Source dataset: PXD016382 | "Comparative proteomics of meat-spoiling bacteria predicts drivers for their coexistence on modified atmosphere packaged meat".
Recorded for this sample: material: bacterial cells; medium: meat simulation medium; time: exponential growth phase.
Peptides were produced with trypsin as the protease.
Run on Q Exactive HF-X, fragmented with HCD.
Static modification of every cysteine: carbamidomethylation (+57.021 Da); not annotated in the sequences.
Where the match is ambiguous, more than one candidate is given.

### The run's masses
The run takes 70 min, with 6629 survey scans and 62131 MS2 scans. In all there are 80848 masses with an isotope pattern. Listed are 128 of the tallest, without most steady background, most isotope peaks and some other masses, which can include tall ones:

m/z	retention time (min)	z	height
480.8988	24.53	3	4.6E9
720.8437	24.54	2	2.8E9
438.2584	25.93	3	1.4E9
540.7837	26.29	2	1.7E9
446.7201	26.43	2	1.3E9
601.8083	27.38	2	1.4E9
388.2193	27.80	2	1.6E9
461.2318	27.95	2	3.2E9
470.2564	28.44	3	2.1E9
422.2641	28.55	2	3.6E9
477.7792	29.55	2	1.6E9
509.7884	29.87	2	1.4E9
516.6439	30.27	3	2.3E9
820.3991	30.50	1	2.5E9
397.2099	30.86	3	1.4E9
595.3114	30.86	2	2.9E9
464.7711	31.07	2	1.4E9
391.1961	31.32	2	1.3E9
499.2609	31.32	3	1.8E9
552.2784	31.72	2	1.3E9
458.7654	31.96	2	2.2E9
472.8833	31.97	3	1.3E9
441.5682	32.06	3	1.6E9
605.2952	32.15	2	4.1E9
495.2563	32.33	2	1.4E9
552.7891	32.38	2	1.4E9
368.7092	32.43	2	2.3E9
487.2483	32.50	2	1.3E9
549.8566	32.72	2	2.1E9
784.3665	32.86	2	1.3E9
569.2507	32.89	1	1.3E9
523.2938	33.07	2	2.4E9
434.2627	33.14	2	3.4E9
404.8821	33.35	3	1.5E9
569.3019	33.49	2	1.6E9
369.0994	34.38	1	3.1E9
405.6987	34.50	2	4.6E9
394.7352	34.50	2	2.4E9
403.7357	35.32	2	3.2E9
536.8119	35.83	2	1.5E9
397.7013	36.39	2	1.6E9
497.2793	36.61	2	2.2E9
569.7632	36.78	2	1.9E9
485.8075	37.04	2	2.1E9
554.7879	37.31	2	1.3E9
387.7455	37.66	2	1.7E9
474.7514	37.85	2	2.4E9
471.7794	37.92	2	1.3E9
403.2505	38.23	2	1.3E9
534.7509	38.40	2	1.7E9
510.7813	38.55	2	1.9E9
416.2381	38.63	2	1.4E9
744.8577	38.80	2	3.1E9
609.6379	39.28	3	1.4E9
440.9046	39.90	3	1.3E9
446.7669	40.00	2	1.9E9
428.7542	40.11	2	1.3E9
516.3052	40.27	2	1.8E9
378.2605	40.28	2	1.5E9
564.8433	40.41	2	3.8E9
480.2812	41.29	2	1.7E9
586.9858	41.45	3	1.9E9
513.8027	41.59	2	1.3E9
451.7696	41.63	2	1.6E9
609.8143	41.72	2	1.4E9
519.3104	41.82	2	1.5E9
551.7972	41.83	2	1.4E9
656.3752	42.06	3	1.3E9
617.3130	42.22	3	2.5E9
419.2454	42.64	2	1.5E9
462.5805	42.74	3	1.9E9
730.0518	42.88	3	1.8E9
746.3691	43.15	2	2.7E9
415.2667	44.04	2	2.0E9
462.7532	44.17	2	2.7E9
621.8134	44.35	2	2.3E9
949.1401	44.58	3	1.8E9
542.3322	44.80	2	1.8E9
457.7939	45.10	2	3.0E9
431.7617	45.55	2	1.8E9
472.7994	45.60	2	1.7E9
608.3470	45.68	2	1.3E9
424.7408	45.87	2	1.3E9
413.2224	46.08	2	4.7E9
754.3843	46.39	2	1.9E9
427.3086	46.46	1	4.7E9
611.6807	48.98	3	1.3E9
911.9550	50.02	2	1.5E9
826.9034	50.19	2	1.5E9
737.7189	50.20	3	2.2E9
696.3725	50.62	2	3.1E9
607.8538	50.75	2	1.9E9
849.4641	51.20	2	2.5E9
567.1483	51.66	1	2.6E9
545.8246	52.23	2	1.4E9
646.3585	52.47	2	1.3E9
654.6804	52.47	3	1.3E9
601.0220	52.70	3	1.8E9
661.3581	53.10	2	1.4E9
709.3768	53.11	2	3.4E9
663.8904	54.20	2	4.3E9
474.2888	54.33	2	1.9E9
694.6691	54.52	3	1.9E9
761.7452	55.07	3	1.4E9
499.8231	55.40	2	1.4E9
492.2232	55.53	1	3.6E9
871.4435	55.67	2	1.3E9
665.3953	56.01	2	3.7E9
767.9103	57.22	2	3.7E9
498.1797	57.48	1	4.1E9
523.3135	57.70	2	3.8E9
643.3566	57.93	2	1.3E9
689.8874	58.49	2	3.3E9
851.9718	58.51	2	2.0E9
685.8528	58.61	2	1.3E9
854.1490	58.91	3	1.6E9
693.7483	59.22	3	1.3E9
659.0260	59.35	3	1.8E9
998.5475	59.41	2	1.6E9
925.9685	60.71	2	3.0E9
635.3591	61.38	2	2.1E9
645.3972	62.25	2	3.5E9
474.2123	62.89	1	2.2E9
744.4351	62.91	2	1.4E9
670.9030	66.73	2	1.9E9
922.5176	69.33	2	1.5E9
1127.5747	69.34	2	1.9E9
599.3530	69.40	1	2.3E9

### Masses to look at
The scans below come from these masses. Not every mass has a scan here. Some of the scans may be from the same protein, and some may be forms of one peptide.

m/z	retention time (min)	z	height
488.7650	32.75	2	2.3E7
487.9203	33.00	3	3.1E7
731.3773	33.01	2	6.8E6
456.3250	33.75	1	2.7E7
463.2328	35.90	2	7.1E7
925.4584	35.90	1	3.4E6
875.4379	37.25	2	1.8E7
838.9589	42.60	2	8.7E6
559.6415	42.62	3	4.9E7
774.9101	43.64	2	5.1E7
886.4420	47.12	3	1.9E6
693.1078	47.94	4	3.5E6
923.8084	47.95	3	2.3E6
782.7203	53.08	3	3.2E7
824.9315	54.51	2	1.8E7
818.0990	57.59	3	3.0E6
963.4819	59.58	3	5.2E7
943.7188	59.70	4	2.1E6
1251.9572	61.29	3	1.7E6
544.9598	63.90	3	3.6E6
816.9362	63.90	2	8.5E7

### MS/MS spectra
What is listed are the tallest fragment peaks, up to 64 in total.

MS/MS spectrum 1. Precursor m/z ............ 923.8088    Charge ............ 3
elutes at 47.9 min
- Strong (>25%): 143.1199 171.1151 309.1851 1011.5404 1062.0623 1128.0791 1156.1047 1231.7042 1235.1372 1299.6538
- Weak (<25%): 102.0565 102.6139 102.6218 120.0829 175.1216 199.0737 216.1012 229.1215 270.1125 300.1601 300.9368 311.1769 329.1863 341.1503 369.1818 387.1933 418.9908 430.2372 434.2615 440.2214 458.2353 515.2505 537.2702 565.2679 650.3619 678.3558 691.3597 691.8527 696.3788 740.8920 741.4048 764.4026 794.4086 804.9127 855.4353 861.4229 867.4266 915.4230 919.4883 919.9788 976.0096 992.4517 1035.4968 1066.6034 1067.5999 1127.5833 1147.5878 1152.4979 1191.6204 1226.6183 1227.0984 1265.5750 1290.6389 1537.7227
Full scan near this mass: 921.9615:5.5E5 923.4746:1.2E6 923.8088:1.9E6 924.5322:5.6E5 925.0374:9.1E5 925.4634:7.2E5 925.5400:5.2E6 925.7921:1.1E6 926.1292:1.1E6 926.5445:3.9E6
What each peak is: y20++ at 1156.1047, b2 at 171.1151, a2 at 143.1199, y18++ at 1062.0623, y22++ at 1235.1372, y17++ at 1011.5404, y19++ isotope at 1128.0791, y23++ at 1299.6538, y21++ at 1191.6204, y16++ at 976.0096, y19++ at 1127.5833, y15++ at 919.4883, y14++ at 855.4353, b3 at 300.1601, b5-H2O at 440.2214, internal SAG at 216.1012, b4-H2O at 369.1818, y20-NH3++ at 1147.5878, y11++ at 691.3597, b4 at 387.1933, internal TQV at 329.1863, internal TQV-H2O at 311.1769, b5 at 458.2353, y23-H2O++ at 1290.6389, y22-NH3++ at 1226.6183, b6 at 515.2505, y12++ at 740.8920, y13++ at 804.9127, a5 at 430.2372, internal VE at 229.1215, y3 at 434.2615, imm E at 102.0565
Putative peptide: AVESAGMTALQTQVGDRYVVEEMRK isolated at M+1 (confident)
Source protein: Phosphoglucosamine mutase (glmM, A0AAW9JVI3)

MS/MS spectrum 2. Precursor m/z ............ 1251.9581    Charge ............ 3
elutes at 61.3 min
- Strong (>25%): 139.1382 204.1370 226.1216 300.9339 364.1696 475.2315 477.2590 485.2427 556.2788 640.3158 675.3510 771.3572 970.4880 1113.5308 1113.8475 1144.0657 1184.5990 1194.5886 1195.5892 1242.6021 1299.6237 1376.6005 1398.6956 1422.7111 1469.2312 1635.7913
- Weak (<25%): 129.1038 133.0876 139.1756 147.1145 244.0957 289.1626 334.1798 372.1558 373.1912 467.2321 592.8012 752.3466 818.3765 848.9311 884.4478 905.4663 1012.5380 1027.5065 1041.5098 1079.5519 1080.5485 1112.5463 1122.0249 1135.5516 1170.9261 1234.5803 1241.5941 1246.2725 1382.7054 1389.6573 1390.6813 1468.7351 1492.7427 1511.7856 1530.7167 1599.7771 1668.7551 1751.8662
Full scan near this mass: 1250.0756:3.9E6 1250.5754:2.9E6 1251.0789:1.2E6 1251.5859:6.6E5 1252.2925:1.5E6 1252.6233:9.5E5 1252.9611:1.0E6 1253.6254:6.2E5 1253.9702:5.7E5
What each peak is: y3 at 364.1696, y10 at 1184.5990, y12 at 1398.6956, y11 at 1299.6237, y4 at 477.2590, y6 at 771.3572, y5 at 640.3158, y27++ isotope at 1469.2312, b7 at 556.2788, b6 at 485.2427, b23-NH3++ at 1113.5308, y2 at 204.1370, b16 at 1530.7167, b3 at 244.0957, y29++ at 1599.7771, precursor-NH3+++ at 1246.2725, b9 at 818.3765, y25++ at 1382.7054, y13 at 1511.7856, y8 at 1012.5380, y7 at 884.4478, y15++ at 848.9311, y20++ at 1112.5463, y33+++ at 1170.9261, y16++ at 905.4663, y10++ at 592.8012, b6-H2O at 467.2321, y1 at 147.1145, y1-H2O at 129.1038, b23++ at 1122.0249, y18++ at 1027.5065, b5 at 372.1558, y27++ at 1468.7351
Putative peptide: GADAGLAFDGDGDRVIAVDELGQIVDGDKIMYICGK (confident)
Source protein: Phosphoglucosamine mutase (glmM, A0AAW9JVI3)

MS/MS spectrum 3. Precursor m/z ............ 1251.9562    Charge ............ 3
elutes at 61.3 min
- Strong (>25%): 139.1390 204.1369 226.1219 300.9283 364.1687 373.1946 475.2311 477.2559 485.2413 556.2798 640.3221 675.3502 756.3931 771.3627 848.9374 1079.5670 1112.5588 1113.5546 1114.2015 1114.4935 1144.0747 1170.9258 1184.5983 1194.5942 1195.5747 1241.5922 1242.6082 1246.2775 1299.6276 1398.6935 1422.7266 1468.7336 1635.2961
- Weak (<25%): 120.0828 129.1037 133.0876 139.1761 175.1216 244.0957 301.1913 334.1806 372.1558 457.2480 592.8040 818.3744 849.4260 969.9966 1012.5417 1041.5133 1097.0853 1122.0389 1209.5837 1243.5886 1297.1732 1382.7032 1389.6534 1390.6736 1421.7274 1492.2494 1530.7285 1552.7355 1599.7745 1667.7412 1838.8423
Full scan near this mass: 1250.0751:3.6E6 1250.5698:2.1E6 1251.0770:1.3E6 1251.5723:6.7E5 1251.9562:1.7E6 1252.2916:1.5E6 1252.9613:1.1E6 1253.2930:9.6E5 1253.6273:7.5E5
Same precursor as scan 2 and at about the same time. Shared peaks include that scan's y11, y12, y15++, y20++, y25++, y27++, y29++ and y33+++.
What each peak is: y3 at 364.1687, y10 at 1184.5983, y12 at 1398.6935, y11 at 1299.6276, y6 at 771.3627, y4 at 477.2559, precursor-NH3+++ at 1246.2775, b6 at 485.2413, y20++ at 1112.5588, b7 at 556.2798, y15++ at 848.9374, y27++ at 1468.7336, y2 at 204.1369, y33+++ at 1170.9258, y5 at 640.3221, y13++ at 756.3931, y30++ at 1635.2961, b9 at 818.3744, y25++ at 1382.7032, y1-H2O at 129.1037, b3 at 244.0957, y17++ at 969.9966, b16 at 1530.7285, a6 at 457.2480, imm F at 120.0828, y8 at 1012.5417, y10++ at 592.8040, b23++ at 1122.0389, y29++ at 1599.7745, b5 at 372.1558, b30++ at 1492.2494
Putative peptide: GADAGLAFDGDGDRVIAVDELGQIVDGDKIMYICGK (confident)
Source protein: Phosphoglucosamine mutase (glmM, A0AAW9JVI3)
Apparently also in the isolation window: NTPQFYTDLNIDGSFISLGENR/2 at m/z 1251.12, with y1 at 175.1216, y4 at 475.2311, y6 at 675.3502, y10 at 1079.5670, y11 at 1194.5942, y13 at 1421.7274

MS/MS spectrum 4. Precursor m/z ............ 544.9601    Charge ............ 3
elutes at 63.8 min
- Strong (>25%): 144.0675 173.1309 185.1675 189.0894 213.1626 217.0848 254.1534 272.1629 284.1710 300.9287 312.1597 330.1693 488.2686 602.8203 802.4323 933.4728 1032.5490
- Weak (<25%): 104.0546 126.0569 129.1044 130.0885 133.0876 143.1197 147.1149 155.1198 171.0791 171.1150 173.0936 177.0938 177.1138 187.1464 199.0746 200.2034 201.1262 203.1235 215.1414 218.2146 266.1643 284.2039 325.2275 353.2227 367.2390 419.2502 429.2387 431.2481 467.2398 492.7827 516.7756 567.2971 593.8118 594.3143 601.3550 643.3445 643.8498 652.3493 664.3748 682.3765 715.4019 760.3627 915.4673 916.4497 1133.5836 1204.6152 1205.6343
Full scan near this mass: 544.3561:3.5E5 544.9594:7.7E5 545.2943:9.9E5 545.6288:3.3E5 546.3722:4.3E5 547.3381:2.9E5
What each peak is: y8 at 933.4728, b3-H2O at 312.1597, y7 at 802.4323, a2 at 189.0894, b2 at 217.0848, internal VAT-H2O at 254.1534, internal IV-CO at 185.1675, internal TV-CO at 173.1309, y11++ at 602.8203, y2 at 284.1710, internal IV at 213.1626, y4 at 488.2686, y9 at 1032.5490, b3 at 330.1693, internal VAT at 272.1629, internal VA at 171.1150, y10++ at 567.2971, b2-H2O at 199.0746, internal AT at 173.0936, internal TV at 201.1262, y11 at 1204.6152, internal TI-CO at 187.1464, y10 at 1133.5836, y1 at 147.1149, y8++ at 467.2398, y12++ at 652.3493, y6 at 715.4019, imm M at 104.0546, y5 at 601.3550, y9++ at 516.7756, internal VA-CO at 143.1197, y11-NH3++ at 594.3143, y12-NH3++ at 643.8498, y1-H2O at 129.1044, y8-H2O at 915.4673, y12-H2O++ at 643.3445, b7-H2O at 682.3765, y3 at 431.2481, y11-H2O++ at 593.8118, b4 at 429.2387, y2-H2O at 266.1643, internal TI at 215.1414, y8-NH3 at 916.4497, y1-NH3 at 130.0885
Putative peptide: DTIVATVMSNLGFHK (confident)
Source protein: Phosphoglucosamine mutase (glmM, A0AAW9JVI3)

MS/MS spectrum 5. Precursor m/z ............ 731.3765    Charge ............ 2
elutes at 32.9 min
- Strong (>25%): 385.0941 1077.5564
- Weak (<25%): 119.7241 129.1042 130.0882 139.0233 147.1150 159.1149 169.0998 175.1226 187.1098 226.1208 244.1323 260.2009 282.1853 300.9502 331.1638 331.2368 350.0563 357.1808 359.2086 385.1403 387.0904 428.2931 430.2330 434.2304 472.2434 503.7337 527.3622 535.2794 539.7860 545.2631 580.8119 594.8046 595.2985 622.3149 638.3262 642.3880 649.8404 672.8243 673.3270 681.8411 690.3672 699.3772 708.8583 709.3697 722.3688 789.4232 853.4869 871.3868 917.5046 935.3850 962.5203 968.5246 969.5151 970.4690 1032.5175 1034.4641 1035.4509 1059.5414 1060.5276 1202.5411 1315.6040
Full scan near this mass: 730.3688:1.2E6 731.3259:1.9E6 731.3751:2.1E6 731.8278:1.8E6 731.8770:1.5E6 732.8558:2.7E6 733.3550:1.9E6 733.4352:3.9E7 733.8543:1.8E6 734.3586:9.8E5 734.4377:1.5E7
What each peak is: y4 at 428.2931, precursor-CH4SO++ at 699.3772, y1-H2O at 129.1042, y1 at 147.1150, y10 at 1032.5175, y5 at 527.3622, b10 at 1034.4641, y13++ at 681.8411, y2 at 260.2009, b5 at 545.2631, y11++ at 580.8119, y12++ at 638.3262, precursor-H2O++ at 722.3688, b9 at 935.3850, y9 at 917.5046, y1-NH3 at 130.0882, b2-H2O at 169.0998, b12 at 1202.5411, y9-CH4SO at 853.4869, internal PAI at 282.1853, b7 at 673.3270, y13-CH4SO++ at 649.8404, b4 at 430.2330, y3 at 331.2368, b2 at 187.1098, y6 at 642.3880, y7 at 789.4232, internal SDK at 331.1638, b9-CH4SO at 871.3868, a2 at 159.1149, y13-H2O++ at 672.8243
Putative peptide: VSDKDGAM[+15.9949]DVPAIK (confident)
Source protein: Phosphoglucosamine mutase (glmM, A0AAW9JVI3)

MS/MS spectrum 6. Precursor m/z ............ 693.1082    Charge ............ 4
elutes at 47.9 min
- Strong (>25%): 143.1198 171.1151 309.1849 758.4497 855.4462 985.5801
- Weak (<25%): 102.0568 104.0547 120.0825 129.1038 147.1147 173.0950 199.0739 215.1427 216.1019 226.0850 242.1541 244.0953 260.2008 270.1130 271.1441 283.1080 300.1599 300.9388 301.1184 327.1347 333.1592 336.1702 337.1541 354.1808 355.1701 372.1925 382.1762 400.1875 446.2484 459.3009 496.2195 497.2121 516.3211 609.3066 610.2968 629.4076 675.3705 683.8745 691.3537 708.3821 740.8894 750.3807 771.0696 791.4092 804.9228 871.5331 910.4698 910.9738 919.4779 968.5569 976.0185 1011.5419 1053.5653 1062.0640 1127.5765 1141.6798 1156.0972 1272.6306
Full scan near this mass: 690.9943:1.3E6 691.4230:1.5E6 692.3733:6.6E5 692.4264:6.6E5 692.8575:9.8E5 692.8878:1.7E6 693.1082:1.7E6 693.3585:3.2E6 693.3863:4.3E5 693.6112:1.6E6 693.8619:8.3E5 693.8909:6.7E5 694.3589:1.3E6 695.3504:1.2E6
What each peak is: a2 at 143.1198, b2 at 171.1151, y14++ at 855.4462, y15++ at 919.4779, y16++ at 976.0185, y18++ at 1062.0640, y17++ at 1011.5419, y11++ at 691.3537, y1 at 147.1147, y13++ at 804.9228, y12++ at 740.8894, y15-NH3++ at 910.9738, y1-H2O at 129.1038, internal QVGD at 400.1875, b3 at 300.1599, internal SAG at 216.1019, y20++ at 1156.0972, imm E at 102.0568, y18+++ at 708.3821, y19++ at 1127.5765, y20+++ at 771.0696, y15-H2O++ at 910.4698, imm M at 104.0547, y8 at 1053.5653
Putative peptide: AVESAGMTALQTQVGDRYVVEEMRK isolated at M+1 (confident)
Source protein: Phosphoglucosamine mutase (glmM, A0AAW9JVI3)

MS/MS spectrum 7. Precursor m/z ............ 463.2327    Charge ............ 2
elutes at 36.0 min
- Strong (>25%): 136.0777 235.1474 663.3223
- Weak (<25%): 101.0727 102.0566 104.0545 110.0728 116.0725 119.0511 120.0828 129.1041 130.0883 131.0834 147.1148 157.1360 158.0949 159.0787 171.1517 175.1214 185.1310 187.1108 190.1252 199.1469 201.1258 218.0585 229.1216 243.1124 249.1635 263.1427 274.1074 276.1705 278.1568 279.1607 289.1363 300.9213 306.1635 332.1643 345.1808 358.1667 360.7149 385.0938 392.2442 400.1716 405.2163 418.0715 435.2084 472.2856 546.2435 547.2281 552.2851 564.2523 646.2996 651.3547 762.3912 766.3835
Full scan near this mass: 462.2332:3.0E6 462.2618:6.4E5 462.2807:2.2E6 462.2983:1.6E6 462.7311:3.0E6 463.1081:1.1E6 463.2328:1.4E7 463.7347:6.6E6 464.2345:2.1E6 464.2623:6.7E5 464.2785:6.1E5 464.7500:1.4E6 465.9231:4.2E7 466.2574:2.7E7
What each peak is: y5 at 663.3223, a2 at 235.1474, imm Y at 136.0777, y4 at 564.2523, b2 at 263.1427, y2 at 306.1635, y6 at 762.3912, y3 at 435.2084, y1 at 175.1214, internal VE at 229.1216, internal VE-CO at 201.1258, y1-NH3 at 158.0949, internal VEE at 358.1667, imm M at 104.0545, y2-NH3 at 289.1363, y4-H2O at 546.2435, y5-NH3 at 646.2996, internal VV-CO at 171.1517, y5++ at 332.1643, y4-NH3 at 547.2281, imm E at 102.0566, internal VV at 199.1469
Putative peptide: YVVEEMR (confident)
Source protein: Phosphoglucosamine mutase (glmM, A0AAW9JVI3)

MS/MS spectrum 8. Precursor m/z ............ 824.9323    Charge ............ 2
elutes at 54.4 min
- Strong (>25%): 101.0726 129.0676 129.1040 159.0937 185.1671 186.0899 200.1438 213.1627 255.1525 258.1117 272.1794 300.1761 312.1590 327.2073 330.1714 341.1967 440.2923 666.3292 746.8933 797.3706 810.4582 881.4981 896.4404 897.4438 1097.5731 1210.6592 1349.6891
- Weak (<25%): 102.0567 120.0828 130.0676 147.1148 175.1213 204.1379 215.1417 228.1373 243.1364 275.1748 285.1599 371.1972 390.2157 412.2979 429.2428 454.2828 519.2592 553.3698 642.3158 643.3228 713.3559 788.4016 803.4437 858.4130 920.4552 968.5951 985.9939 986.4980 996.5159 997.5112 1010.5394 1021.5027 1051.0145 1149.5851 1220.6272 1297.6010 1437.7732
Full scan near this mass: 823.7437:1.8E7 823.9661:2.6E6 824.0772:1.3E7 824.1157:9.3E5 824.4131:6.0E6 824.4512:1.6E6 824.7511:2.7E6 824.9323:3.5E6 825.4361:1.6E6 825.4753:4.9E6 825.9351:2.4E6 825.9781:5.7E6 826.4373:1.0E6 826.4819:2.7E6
Against scan 4, this peptide measures about 15.99 Da heavier. The peaks in common include scan 4's b3, b4 and y1. Shifted by that mass: scan 4's y10 to 1149.5851, y11 to 1220.6272.
What each peak is: b3-H2O at 312.1590, y1-H2O at 129.1040, b3 at 330.1714, y1 at 147.1148, y11 at 1220.6272, y10 at 1149.5851, imm F at 120.0828, b4 at 429.2428
Putative peptide: DTIVATVM[+15.9949]SNLGFHK (fairly confident)
Source protein: Phosphoglucosamine mutase (glmM, A0AAW9JVI3)

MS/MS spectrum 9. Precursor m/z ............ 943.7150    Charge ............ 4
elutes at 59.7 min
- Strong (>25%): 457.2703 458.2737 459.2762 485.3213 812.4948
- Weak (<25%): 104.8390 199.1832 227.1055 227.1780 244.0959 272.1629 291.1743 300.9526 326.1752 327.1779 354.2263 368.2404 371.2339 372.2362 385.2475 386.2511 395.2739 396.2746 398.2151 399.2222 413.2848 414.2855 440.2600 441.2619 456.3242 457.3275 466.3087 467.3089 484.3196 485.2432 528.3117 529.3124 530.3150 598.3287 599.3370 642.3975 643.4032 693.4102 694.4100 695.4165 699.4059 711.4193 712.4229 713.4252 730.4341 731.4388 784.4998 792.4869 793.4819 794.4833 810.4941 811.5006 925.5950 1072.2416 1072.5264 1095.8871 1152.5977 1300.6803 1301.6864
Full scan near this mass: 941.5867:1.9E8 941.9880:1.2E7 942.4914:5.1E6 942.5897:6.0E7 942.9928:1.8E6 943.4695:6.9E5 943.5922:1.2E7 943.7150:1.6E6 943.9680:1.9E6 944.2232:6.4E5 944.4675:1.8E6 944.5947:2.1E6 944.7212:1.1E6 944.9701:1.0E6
What each peak is: -
Putative peptide: no reliable match

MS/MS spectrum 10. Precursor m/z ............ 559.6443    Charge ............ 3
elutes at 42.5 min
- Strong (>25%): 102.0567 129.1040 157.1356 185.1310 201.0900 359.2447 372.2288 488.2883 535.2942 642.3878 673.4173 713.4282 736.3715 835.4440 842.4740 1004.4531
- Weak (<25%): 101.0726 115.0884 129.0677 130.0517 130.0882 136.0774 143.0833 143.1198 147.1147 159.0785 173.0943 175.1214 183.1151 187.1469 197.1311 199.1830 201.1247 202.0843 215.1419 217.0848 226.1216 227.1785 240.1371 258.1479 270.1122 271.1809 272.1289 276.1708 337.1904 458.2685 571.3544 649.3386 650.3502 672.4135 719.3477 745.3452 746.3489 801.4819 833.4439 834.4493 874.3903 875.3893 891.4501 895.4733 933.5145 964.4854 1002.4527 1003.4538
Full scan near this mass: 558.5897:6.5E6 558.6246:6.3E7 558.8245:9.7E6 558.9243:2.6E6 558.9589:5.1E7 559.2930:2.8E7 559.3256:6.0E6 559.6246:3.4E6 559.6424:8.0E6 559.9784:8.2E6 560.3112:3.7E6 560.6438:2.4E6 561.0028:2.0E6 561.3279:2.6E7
What each peak is: y3 at 372.2288, y6 at 736.3715, imm E at 102.0567, b8 at 842.4740, b6 at 642.3878, y7 at 835.4440, y1-H2O at 129.1040, b7 at 713.4282, y4 at 535.2942, imm Y at 136.0774, b5 at 571.3544, y1 at 147.1147, imm Q at 101.0726, y5 at 649.3386, b4 at 458.2685, internal AAE at 272.1289, y8 at 964.4854, y1-NH3 at 130.0882, y2-NH3 at 258.1479, y6-NH3 at 719.3477
Putative peptide: KLSELAAEVSNYPQK (fairly confident)
Source protein: Phosphoglucosamine mutase (glmM, A0AAW9JVI3)
Apparently also in the isolation window: KAAEESEEQIAEALR/3 at m/z 558.62, with y1 at 175.1214, b3 at 271.1809, y3 at 359.2447, y4 at 488.2883, y6 at 672.4135, b7 at 745.3452, b8 at 874.3903, b9 at 1002.4527

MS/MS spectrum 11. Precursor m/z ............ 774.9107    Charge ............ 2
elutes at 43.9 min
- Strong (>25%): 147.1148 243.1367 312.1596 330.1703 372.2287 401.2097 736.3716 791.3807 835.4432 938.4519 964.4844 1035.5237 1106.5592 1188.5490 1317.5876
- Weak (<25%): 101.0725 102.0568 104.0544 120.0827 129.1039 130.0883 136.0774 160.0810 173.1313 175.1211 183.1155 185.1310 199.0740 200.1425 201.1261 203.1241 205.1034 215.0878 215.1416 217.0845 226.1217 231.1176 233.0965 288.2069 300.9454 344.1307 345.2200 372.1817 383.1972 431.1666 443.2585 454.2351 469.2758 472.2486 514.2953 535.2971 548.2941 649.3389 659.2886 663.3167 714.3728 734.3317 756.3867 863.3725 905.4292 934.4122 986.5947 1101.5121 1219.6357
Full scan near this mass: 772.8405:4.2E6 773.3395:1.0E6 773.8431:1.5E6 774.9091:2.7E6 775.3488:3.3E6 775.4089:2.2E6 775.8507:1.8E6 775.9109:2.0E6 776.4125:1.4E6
Against scan 10, this peptide measures about 128.10 Da lighter. The peaks in common include scan 10's y1, y3, y4, y5, y6, y7 and y8. Moved by the same mass: that scan's b4 to 330.1703 (b3 here), b5 to 443.2585 (b4 here), b6 to 514.2953 (b5 here), b8 to 714.3728 (b7 here).
What each peak is: y3 at 372.2287, y9 at 1035.5237, y10 at 1106.5592, b3 at 330.1703, b3-H2O at 312.1596, y6 at 736.3716, y7 at 835.4432, y8 at 964.4844, internal EL at 243.1367, y1 at 147.1148, internal SELA at 401.2097, internal EL-CO at 215.1416, b2-H2O at 183.1155, b2 at 201.1261, imm Y at 136.0774, internal PQ at 226.1217, imm E at 102.0568, y4 at 535.2971, y11 at 1219.6357, y1-H2O at 129.1039, b4 at 443.2585, a2 at 173.1313, y1-NH3 at 130.0883, internal SE at 217.0845, y5 at 649.3389, internal LA at 185.1310, internal SE-H2O at 199.0740, imm Q at 101.0725, b5 at 514.2953, b7 at 714.3728
Putative peptide: LSELAAEVSNYPQK (confident)
Source protein: Phosphoglucosamine mutase (glmM, A0AAW9JVI3)
Apparently also in the isolation window: MTESYFQDCQLK/2 at m/z 775.35, with b2 at 233.0965, y4 at 548.2941, y5 at 663.3167, y6 at 791.3807, y7 at 938.4519, y8 at 1101.5121, y9 at 1188.5490, y10 at 1317.5876

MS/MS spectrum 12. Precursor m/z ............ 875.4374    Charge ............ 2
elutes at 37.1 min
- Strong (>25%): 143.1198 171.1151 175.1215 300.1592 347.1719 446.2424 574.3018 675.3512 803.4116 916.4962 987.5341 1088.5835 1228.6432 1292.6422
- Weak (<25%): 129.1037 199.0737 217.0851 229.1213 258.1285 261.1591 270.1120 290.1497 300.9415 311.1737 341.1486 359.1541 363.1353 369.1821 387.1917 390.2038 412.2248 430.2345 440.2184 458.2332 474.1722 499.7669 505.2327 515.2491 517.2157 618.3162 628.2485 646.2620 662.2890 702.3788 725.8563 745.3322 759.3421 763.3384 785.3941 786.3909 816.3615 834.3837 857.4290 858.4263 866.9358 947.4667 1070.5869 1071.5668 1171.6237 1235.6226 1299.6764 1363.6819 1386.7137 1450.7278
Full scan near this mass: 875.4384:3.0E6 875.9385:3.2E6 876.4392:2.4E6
What each peak is: y3 at 347.1719, y8 at 916.4962, y6 at 675.3512, y7 at 803.4116, b2 at 171.1151, y12 at 1292.6422, y10 at 1088.5835, a2 at 143.1198, y9 at 987.5341, y4 at 446.2424, y12-CH4SO at 1228.6432, y1 at 175.1215, y5 at 574.3018, b3 at 300.1592, b4-H2O at 369.1821, b5-H2O at 440.2184, b4 at 387.1917, y13 at 1363.6819, y11 at 1235.6226, y11++ at 618.3162, b6 at 515.2491, y2 at 290.1497, b9-H2O at 816.3615, y14-CH4SO at 1386.7137, y7-NH3 at 786.3909, y11-CH4SO at 1171.6237, b9 at 834.3837, b8 at 763.3384, a5 at 430.2345, b5 at 458.2332, internal VE at 229.1213, b7 at 662.2890, b10 at 947.4667, internal ES-H2O at 199.0737, y13-CH4SO at 1299.6764, internal SAGM[+15.9949] at 363.1353, y10-NH3 at 1071.5668, internal ES at 217.0851, y7-H2O at 785.3941, b8-H2O at 745.3322, y14++ at 725.8563
Putative peptide: AVESAGM[+15.9949]TALQTQVGDR (confident)
Source protein: Phosphoglucosamine mutase (glmM, A0AAW9JVI3)

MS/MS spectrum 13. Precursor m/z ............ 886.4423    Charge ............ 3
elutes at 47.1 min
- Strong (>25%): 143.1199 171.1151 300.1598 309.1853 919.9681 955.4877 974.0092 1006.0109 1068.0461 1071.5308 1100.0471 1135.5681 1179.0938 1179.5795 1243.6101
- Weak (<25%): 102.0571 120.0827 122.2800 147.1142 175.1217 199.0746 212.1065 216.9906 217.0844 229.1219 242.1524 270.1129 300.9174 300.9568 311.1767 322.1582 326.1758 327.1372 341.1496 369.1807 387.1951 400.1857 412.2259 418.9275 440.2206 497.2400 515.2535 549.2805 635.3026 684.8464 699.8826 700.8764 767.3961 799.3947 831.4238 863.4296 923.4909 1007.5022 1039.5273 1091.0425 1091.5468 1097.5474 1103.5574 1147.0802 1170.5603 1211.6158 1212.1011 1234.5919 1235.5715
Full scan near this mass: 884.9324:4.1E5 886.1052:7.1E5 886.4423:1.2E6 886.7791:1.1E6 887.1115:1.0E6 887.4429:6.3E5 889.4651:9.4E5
What each peak is: y19++ at 1100.0471, a2 at 143.1199, b2 at 171.1151, y17++ at 1006.0109, y19-CH4SO++ at 1068.0461, y16++ at 955.4877, y15++ at 919.9681, y21++ at 1179.0938, y20++ at 1135.5681, y22++ at 1243.6101, y17-CH4SO++ at 974.0092, b3 at 300.1598, y18++ at 1071.5308, y14++ at 863.4296, y21-CH4SO++ at 1147.0802, b4-H2O at 369.1807, y16-CH4SO++ at 923.4909, y13++ at 799.3947, y14-CH4SO++ at 831.4238, b5-H2O at 440.2206, b4 at 387.1951, b21++ at 1103.5574, y18-CH4SO++ at 1039.5273, b6 at 515.2535, y8 at 1097.5474, y19-H2O++ isotope at 1091.5468, internal VE at 229.1219, internal ES at 217.0844, y22-H2O++ at 1234.5919, imm E at 102.0571, y10++ at 635.3026, internal QVGD at 400.1857, y2 at 322.1582, y21-NH3++ at 1170.5603, internal ES-H2O at 199.0746, b6-H2O at 497.2400, y13-CH4SO++ at 767.3961, y19-H2O++ at 1091.0425, internal LQ at 242.1524, y1 at 175.1217, y11++ at 684.8464, y8++ at 549.2805
Putative peptide: AVESAGMTALQTQVGDRYVVEEM[+15.9949]R isolated at M+1 (confident)
Source protein: Phosphoglucosamine mutase (glmM, A0AAW9JVI3)

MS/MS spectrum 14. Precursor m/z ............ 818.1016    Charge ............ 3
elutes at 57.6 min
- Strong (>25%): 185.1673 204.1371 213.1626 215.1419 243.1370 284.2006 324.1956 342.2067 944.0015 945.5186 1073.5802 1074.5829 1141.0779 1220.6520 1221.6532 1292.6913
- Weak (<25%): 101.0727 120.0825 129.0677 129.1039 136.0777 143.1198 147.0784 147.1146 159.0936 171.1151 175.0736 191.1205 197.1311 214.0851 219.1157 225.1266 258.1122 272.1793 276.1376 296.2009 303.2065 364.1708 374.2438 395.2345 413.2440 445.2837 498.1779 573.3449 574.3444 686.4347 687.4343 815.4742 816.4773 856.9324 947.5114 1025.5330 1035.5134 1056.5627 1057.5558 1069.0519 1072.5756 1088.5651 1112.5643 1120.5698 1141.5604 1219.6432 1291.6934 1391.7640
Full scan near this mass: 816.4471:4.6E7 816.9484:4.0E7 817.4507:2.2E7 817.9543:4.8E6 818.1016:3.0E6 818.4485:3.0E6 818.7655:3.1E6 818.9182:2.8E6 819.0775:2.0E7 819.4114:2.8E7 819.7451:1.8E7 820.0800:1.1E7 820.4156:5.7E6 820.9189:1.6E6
Relative to scan 2, the neutral mass is about 1301.57 Da lighter. Shared peaks include scan 2's y1, y2 and y3.
What each peak is: y2 at 204.1371, a2 at 185.1673, b13-NH3 at 1292.6913, b2 at 213.1626, b3 at 284.2006, y20++ at 1120.5698, y18++ at 1035.5134, y1-H2O at 129.1039, y1 at 147.1146, y15++ at 856.9324, y20-CH4SO++ at 1088.5651, y3 at 364.1708, imm Y at 136.0777, imm Q at 101.0727
Putative peptide: VIAVDELGQIVDGDKIM[+15.9949]YICGK (fairly confident)
Source protein: Phosphoglucosamine mutase (glmM, A0AAW9JVI3)

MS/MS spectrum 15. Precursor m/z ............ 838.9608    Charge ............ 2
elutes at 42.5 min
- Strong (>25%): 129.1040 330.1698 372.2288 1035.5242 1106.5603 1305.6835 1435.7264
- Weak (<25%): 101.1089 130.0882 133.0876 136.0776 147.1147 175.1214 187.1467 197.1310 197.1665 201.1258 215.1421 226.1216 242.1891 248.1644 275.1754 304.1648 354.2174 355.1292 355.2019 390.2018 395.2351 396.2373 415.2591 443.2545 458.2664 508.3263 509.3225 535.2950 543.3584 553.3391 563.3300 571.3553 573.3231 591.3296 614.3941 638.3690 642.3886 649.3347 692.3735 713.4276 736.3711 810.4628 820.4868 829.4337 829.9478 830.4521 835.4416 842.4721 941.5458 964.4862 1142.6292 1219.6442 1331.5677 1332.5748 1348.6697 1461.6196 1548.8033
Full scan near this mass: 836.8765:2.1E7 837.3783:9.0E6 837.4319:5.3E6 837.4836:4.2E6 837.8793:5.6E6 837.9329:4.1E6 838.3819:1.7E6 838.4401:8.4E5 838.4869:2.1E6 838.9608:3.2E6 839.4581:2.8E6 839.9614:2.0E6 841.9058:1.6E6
Same neutral mass as scan 10, in a different charge state and at about the same time. The peaks in common include that scan's b8, y1, y3, y4, y5, y6, y7 and y8.
What each peak is: y3 at 372.2288, y1-H2O at 129.1040, y10 at 1106.5603, y9 at 1035.5242, internal LSE at 330.1698, b12 at 1305.6835, y13 at 1435.7264, y6 at 736.3711, y8 at 964.4862, precursor-H2O++ isotope at 830.4521, b6 at 642.3886, internal PQ at 226.1216, y1 at 147.1147, internal LSEL at 443.2545, y11 at 1219.6442, y7 at 835.4416, b5 at 571.3553, b2 at 242.1891, precursor-H2O++ at 829.9478, b9 at 941.5458, b7 at 713.4276, y4 at 535.2950, y14 at 1548.8033, imm Y at 136.0776, internal LS at 201.1258, b8 at 842.4721, b4 at 458.2664, a5 at 543.3584, b11 at 1142.6292, y1-NH3 at 130.0882, y2 at 275.1754, y5 at 649.3347, a1 at 101.1089, y3-H2O at 354.2174, a6 at 614.3941, b5-H2O at 553.3391, y3-NH3 at 355.2019
Putative peptide: KLSELAAEVSNYPQK (confident)
Source protein: Phosphoglucosamine mutase (glmM, A0AAW9JVI3)

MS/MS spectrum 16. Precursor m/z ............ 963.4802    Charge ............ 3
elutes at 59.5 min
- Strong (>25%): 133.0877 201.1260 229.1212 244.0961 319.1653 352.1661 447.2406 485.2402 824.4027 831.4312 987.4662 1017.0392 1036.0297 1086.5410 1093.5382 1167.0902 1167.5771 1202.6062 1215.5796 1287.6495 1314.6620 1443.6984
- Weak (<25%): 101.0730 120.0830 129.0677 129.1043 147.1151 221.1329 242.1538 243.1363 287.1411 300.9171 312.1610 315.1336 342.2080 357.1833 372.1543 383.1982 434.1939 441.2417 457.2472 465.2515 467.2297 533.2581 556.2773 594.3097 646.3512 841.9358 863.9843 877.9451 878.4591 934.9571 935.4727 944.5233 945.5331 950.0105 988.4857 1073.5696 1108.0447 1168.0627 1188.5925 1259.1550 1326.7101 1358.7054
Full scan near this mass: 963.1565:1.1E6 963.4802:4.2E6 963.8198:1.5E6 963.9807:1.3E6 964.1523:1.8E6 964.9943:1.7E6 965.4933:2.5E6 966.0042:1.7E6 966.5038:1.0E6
Against scan 3, the neutral mass is about 865.43 Da lighter. Shared peaks include that scan's b3, b5, b6 and b7. Shifted by that mass, divided by the ion's charge: that scan's y8 to 147.1151 (y1 here), y10 to 319.1653 (y3 here), y11 to 434.1939 (y4 here), y12 to 533.2581 (y5 here), y25++ to 950.0105 (y18++ here).
What each peak is: y23++ at 1202.6062, y22++ at 1167.0902, b3 at 244.0961, y12 at 1287.6495, y8 at 831.4312, y20++ at 1036.0297, y3 at 319.1653, y26-NH3++ at 1314.6620, b6 at 485.2402, y21++ at 1093.5382, b6-H2O at 467.2297, y11 at 1188.5925, b7 at 556.2773, y4 at 434.1939, b5 at 372.1543, y18++ at 950.0105, y1-H2O at 129.1043, a6 at 457.2472, b4 at 315.1336, imm F at 120.0830, y5 at 533.2581, y24++ at 1259.1550, internal EL at 243.1363, y6 at 646.3512, y13 at 1358.7054, b2 at 129.0677, b18-H2O++ at 841.9358, internal QI at 242.1538, y1 at 147.1151, y10 at 1073.5696, y9 at 944.5233, a4 at 287.1411, internal DAGL at 357.1833, a2 at 101.0730, y16++ at 863.9843
Putative peptide: GADAGLAFDGDGDRVIAVDELGQIVDGDK (confident)
Source protein: Phosphoglucosamine mutase (glmM, A0AAW9JVI3)

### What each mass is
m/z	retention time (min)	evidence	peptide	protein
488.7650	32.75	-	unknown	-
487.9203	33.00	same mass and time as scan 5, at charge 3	VSDKDGAM[+15.9949]DVPAIK	glmM
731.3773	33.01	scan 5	VSDKDGAM[+15.9949]DVPAIK	glmM
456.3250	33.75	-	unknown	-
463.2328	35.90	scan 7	YVVEEMR	glmM
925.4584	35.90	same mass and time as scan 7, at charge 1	YVVEEMR	glmM
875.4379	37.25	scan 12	AVESAGM[+15.9949]TALQTQVGDR	glmM
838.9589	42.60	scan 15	KLSELAAEVSNYPQK	glmM
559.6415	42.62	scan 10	KLSELAAEVSNYPQK	glmM
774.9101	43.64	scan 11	LSELAAEVSNYPQK	glmM
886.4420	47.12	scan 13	AVESAGMTALQTQVGDRYVVEEM[+15.9949]R isolated at M+1	glmM
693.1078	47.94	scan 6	AVESAGMTALQTQVGDRYVVEEMRK isolated at M+1	glmM
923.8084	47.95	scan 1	AVESAGMTALQTQVGDRYVVEEMRK isolated at M+1	glmM
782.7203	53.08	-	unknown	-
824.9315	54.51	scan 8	DTIVATVM[+15.9949]SNLGFHK	glmM
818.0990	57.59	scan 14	VIAVDELGQIVDGDKIM[+15.9949]YICGK	glmM
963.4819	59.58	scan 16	GADAGLAFDGDGDRVIAVDELGQIVDGDK	glmM
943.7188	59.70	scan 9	unknown	-
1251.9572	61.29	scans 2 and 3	GADAGLAFDGDGDRVIAVDELGQIVDGDKIMYICGK	glmM
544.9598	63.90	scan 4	DTIVATVMSNLGFHK	glmM
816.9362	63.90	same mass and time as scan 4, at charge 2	DTIVATVMSNLGFHK	glmM

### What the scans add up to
- Scans 1, 2, 3, 4, 5, 6, 7, 8, 10, 11, 12, 13, 14, 15 and 16: 11 peptides of Phosphoglucosamine mutase (glmM, A0AAW9JVI3). These scans cover residues 235-270, 281-320, 361-375 and 381-394 of its 452 residues.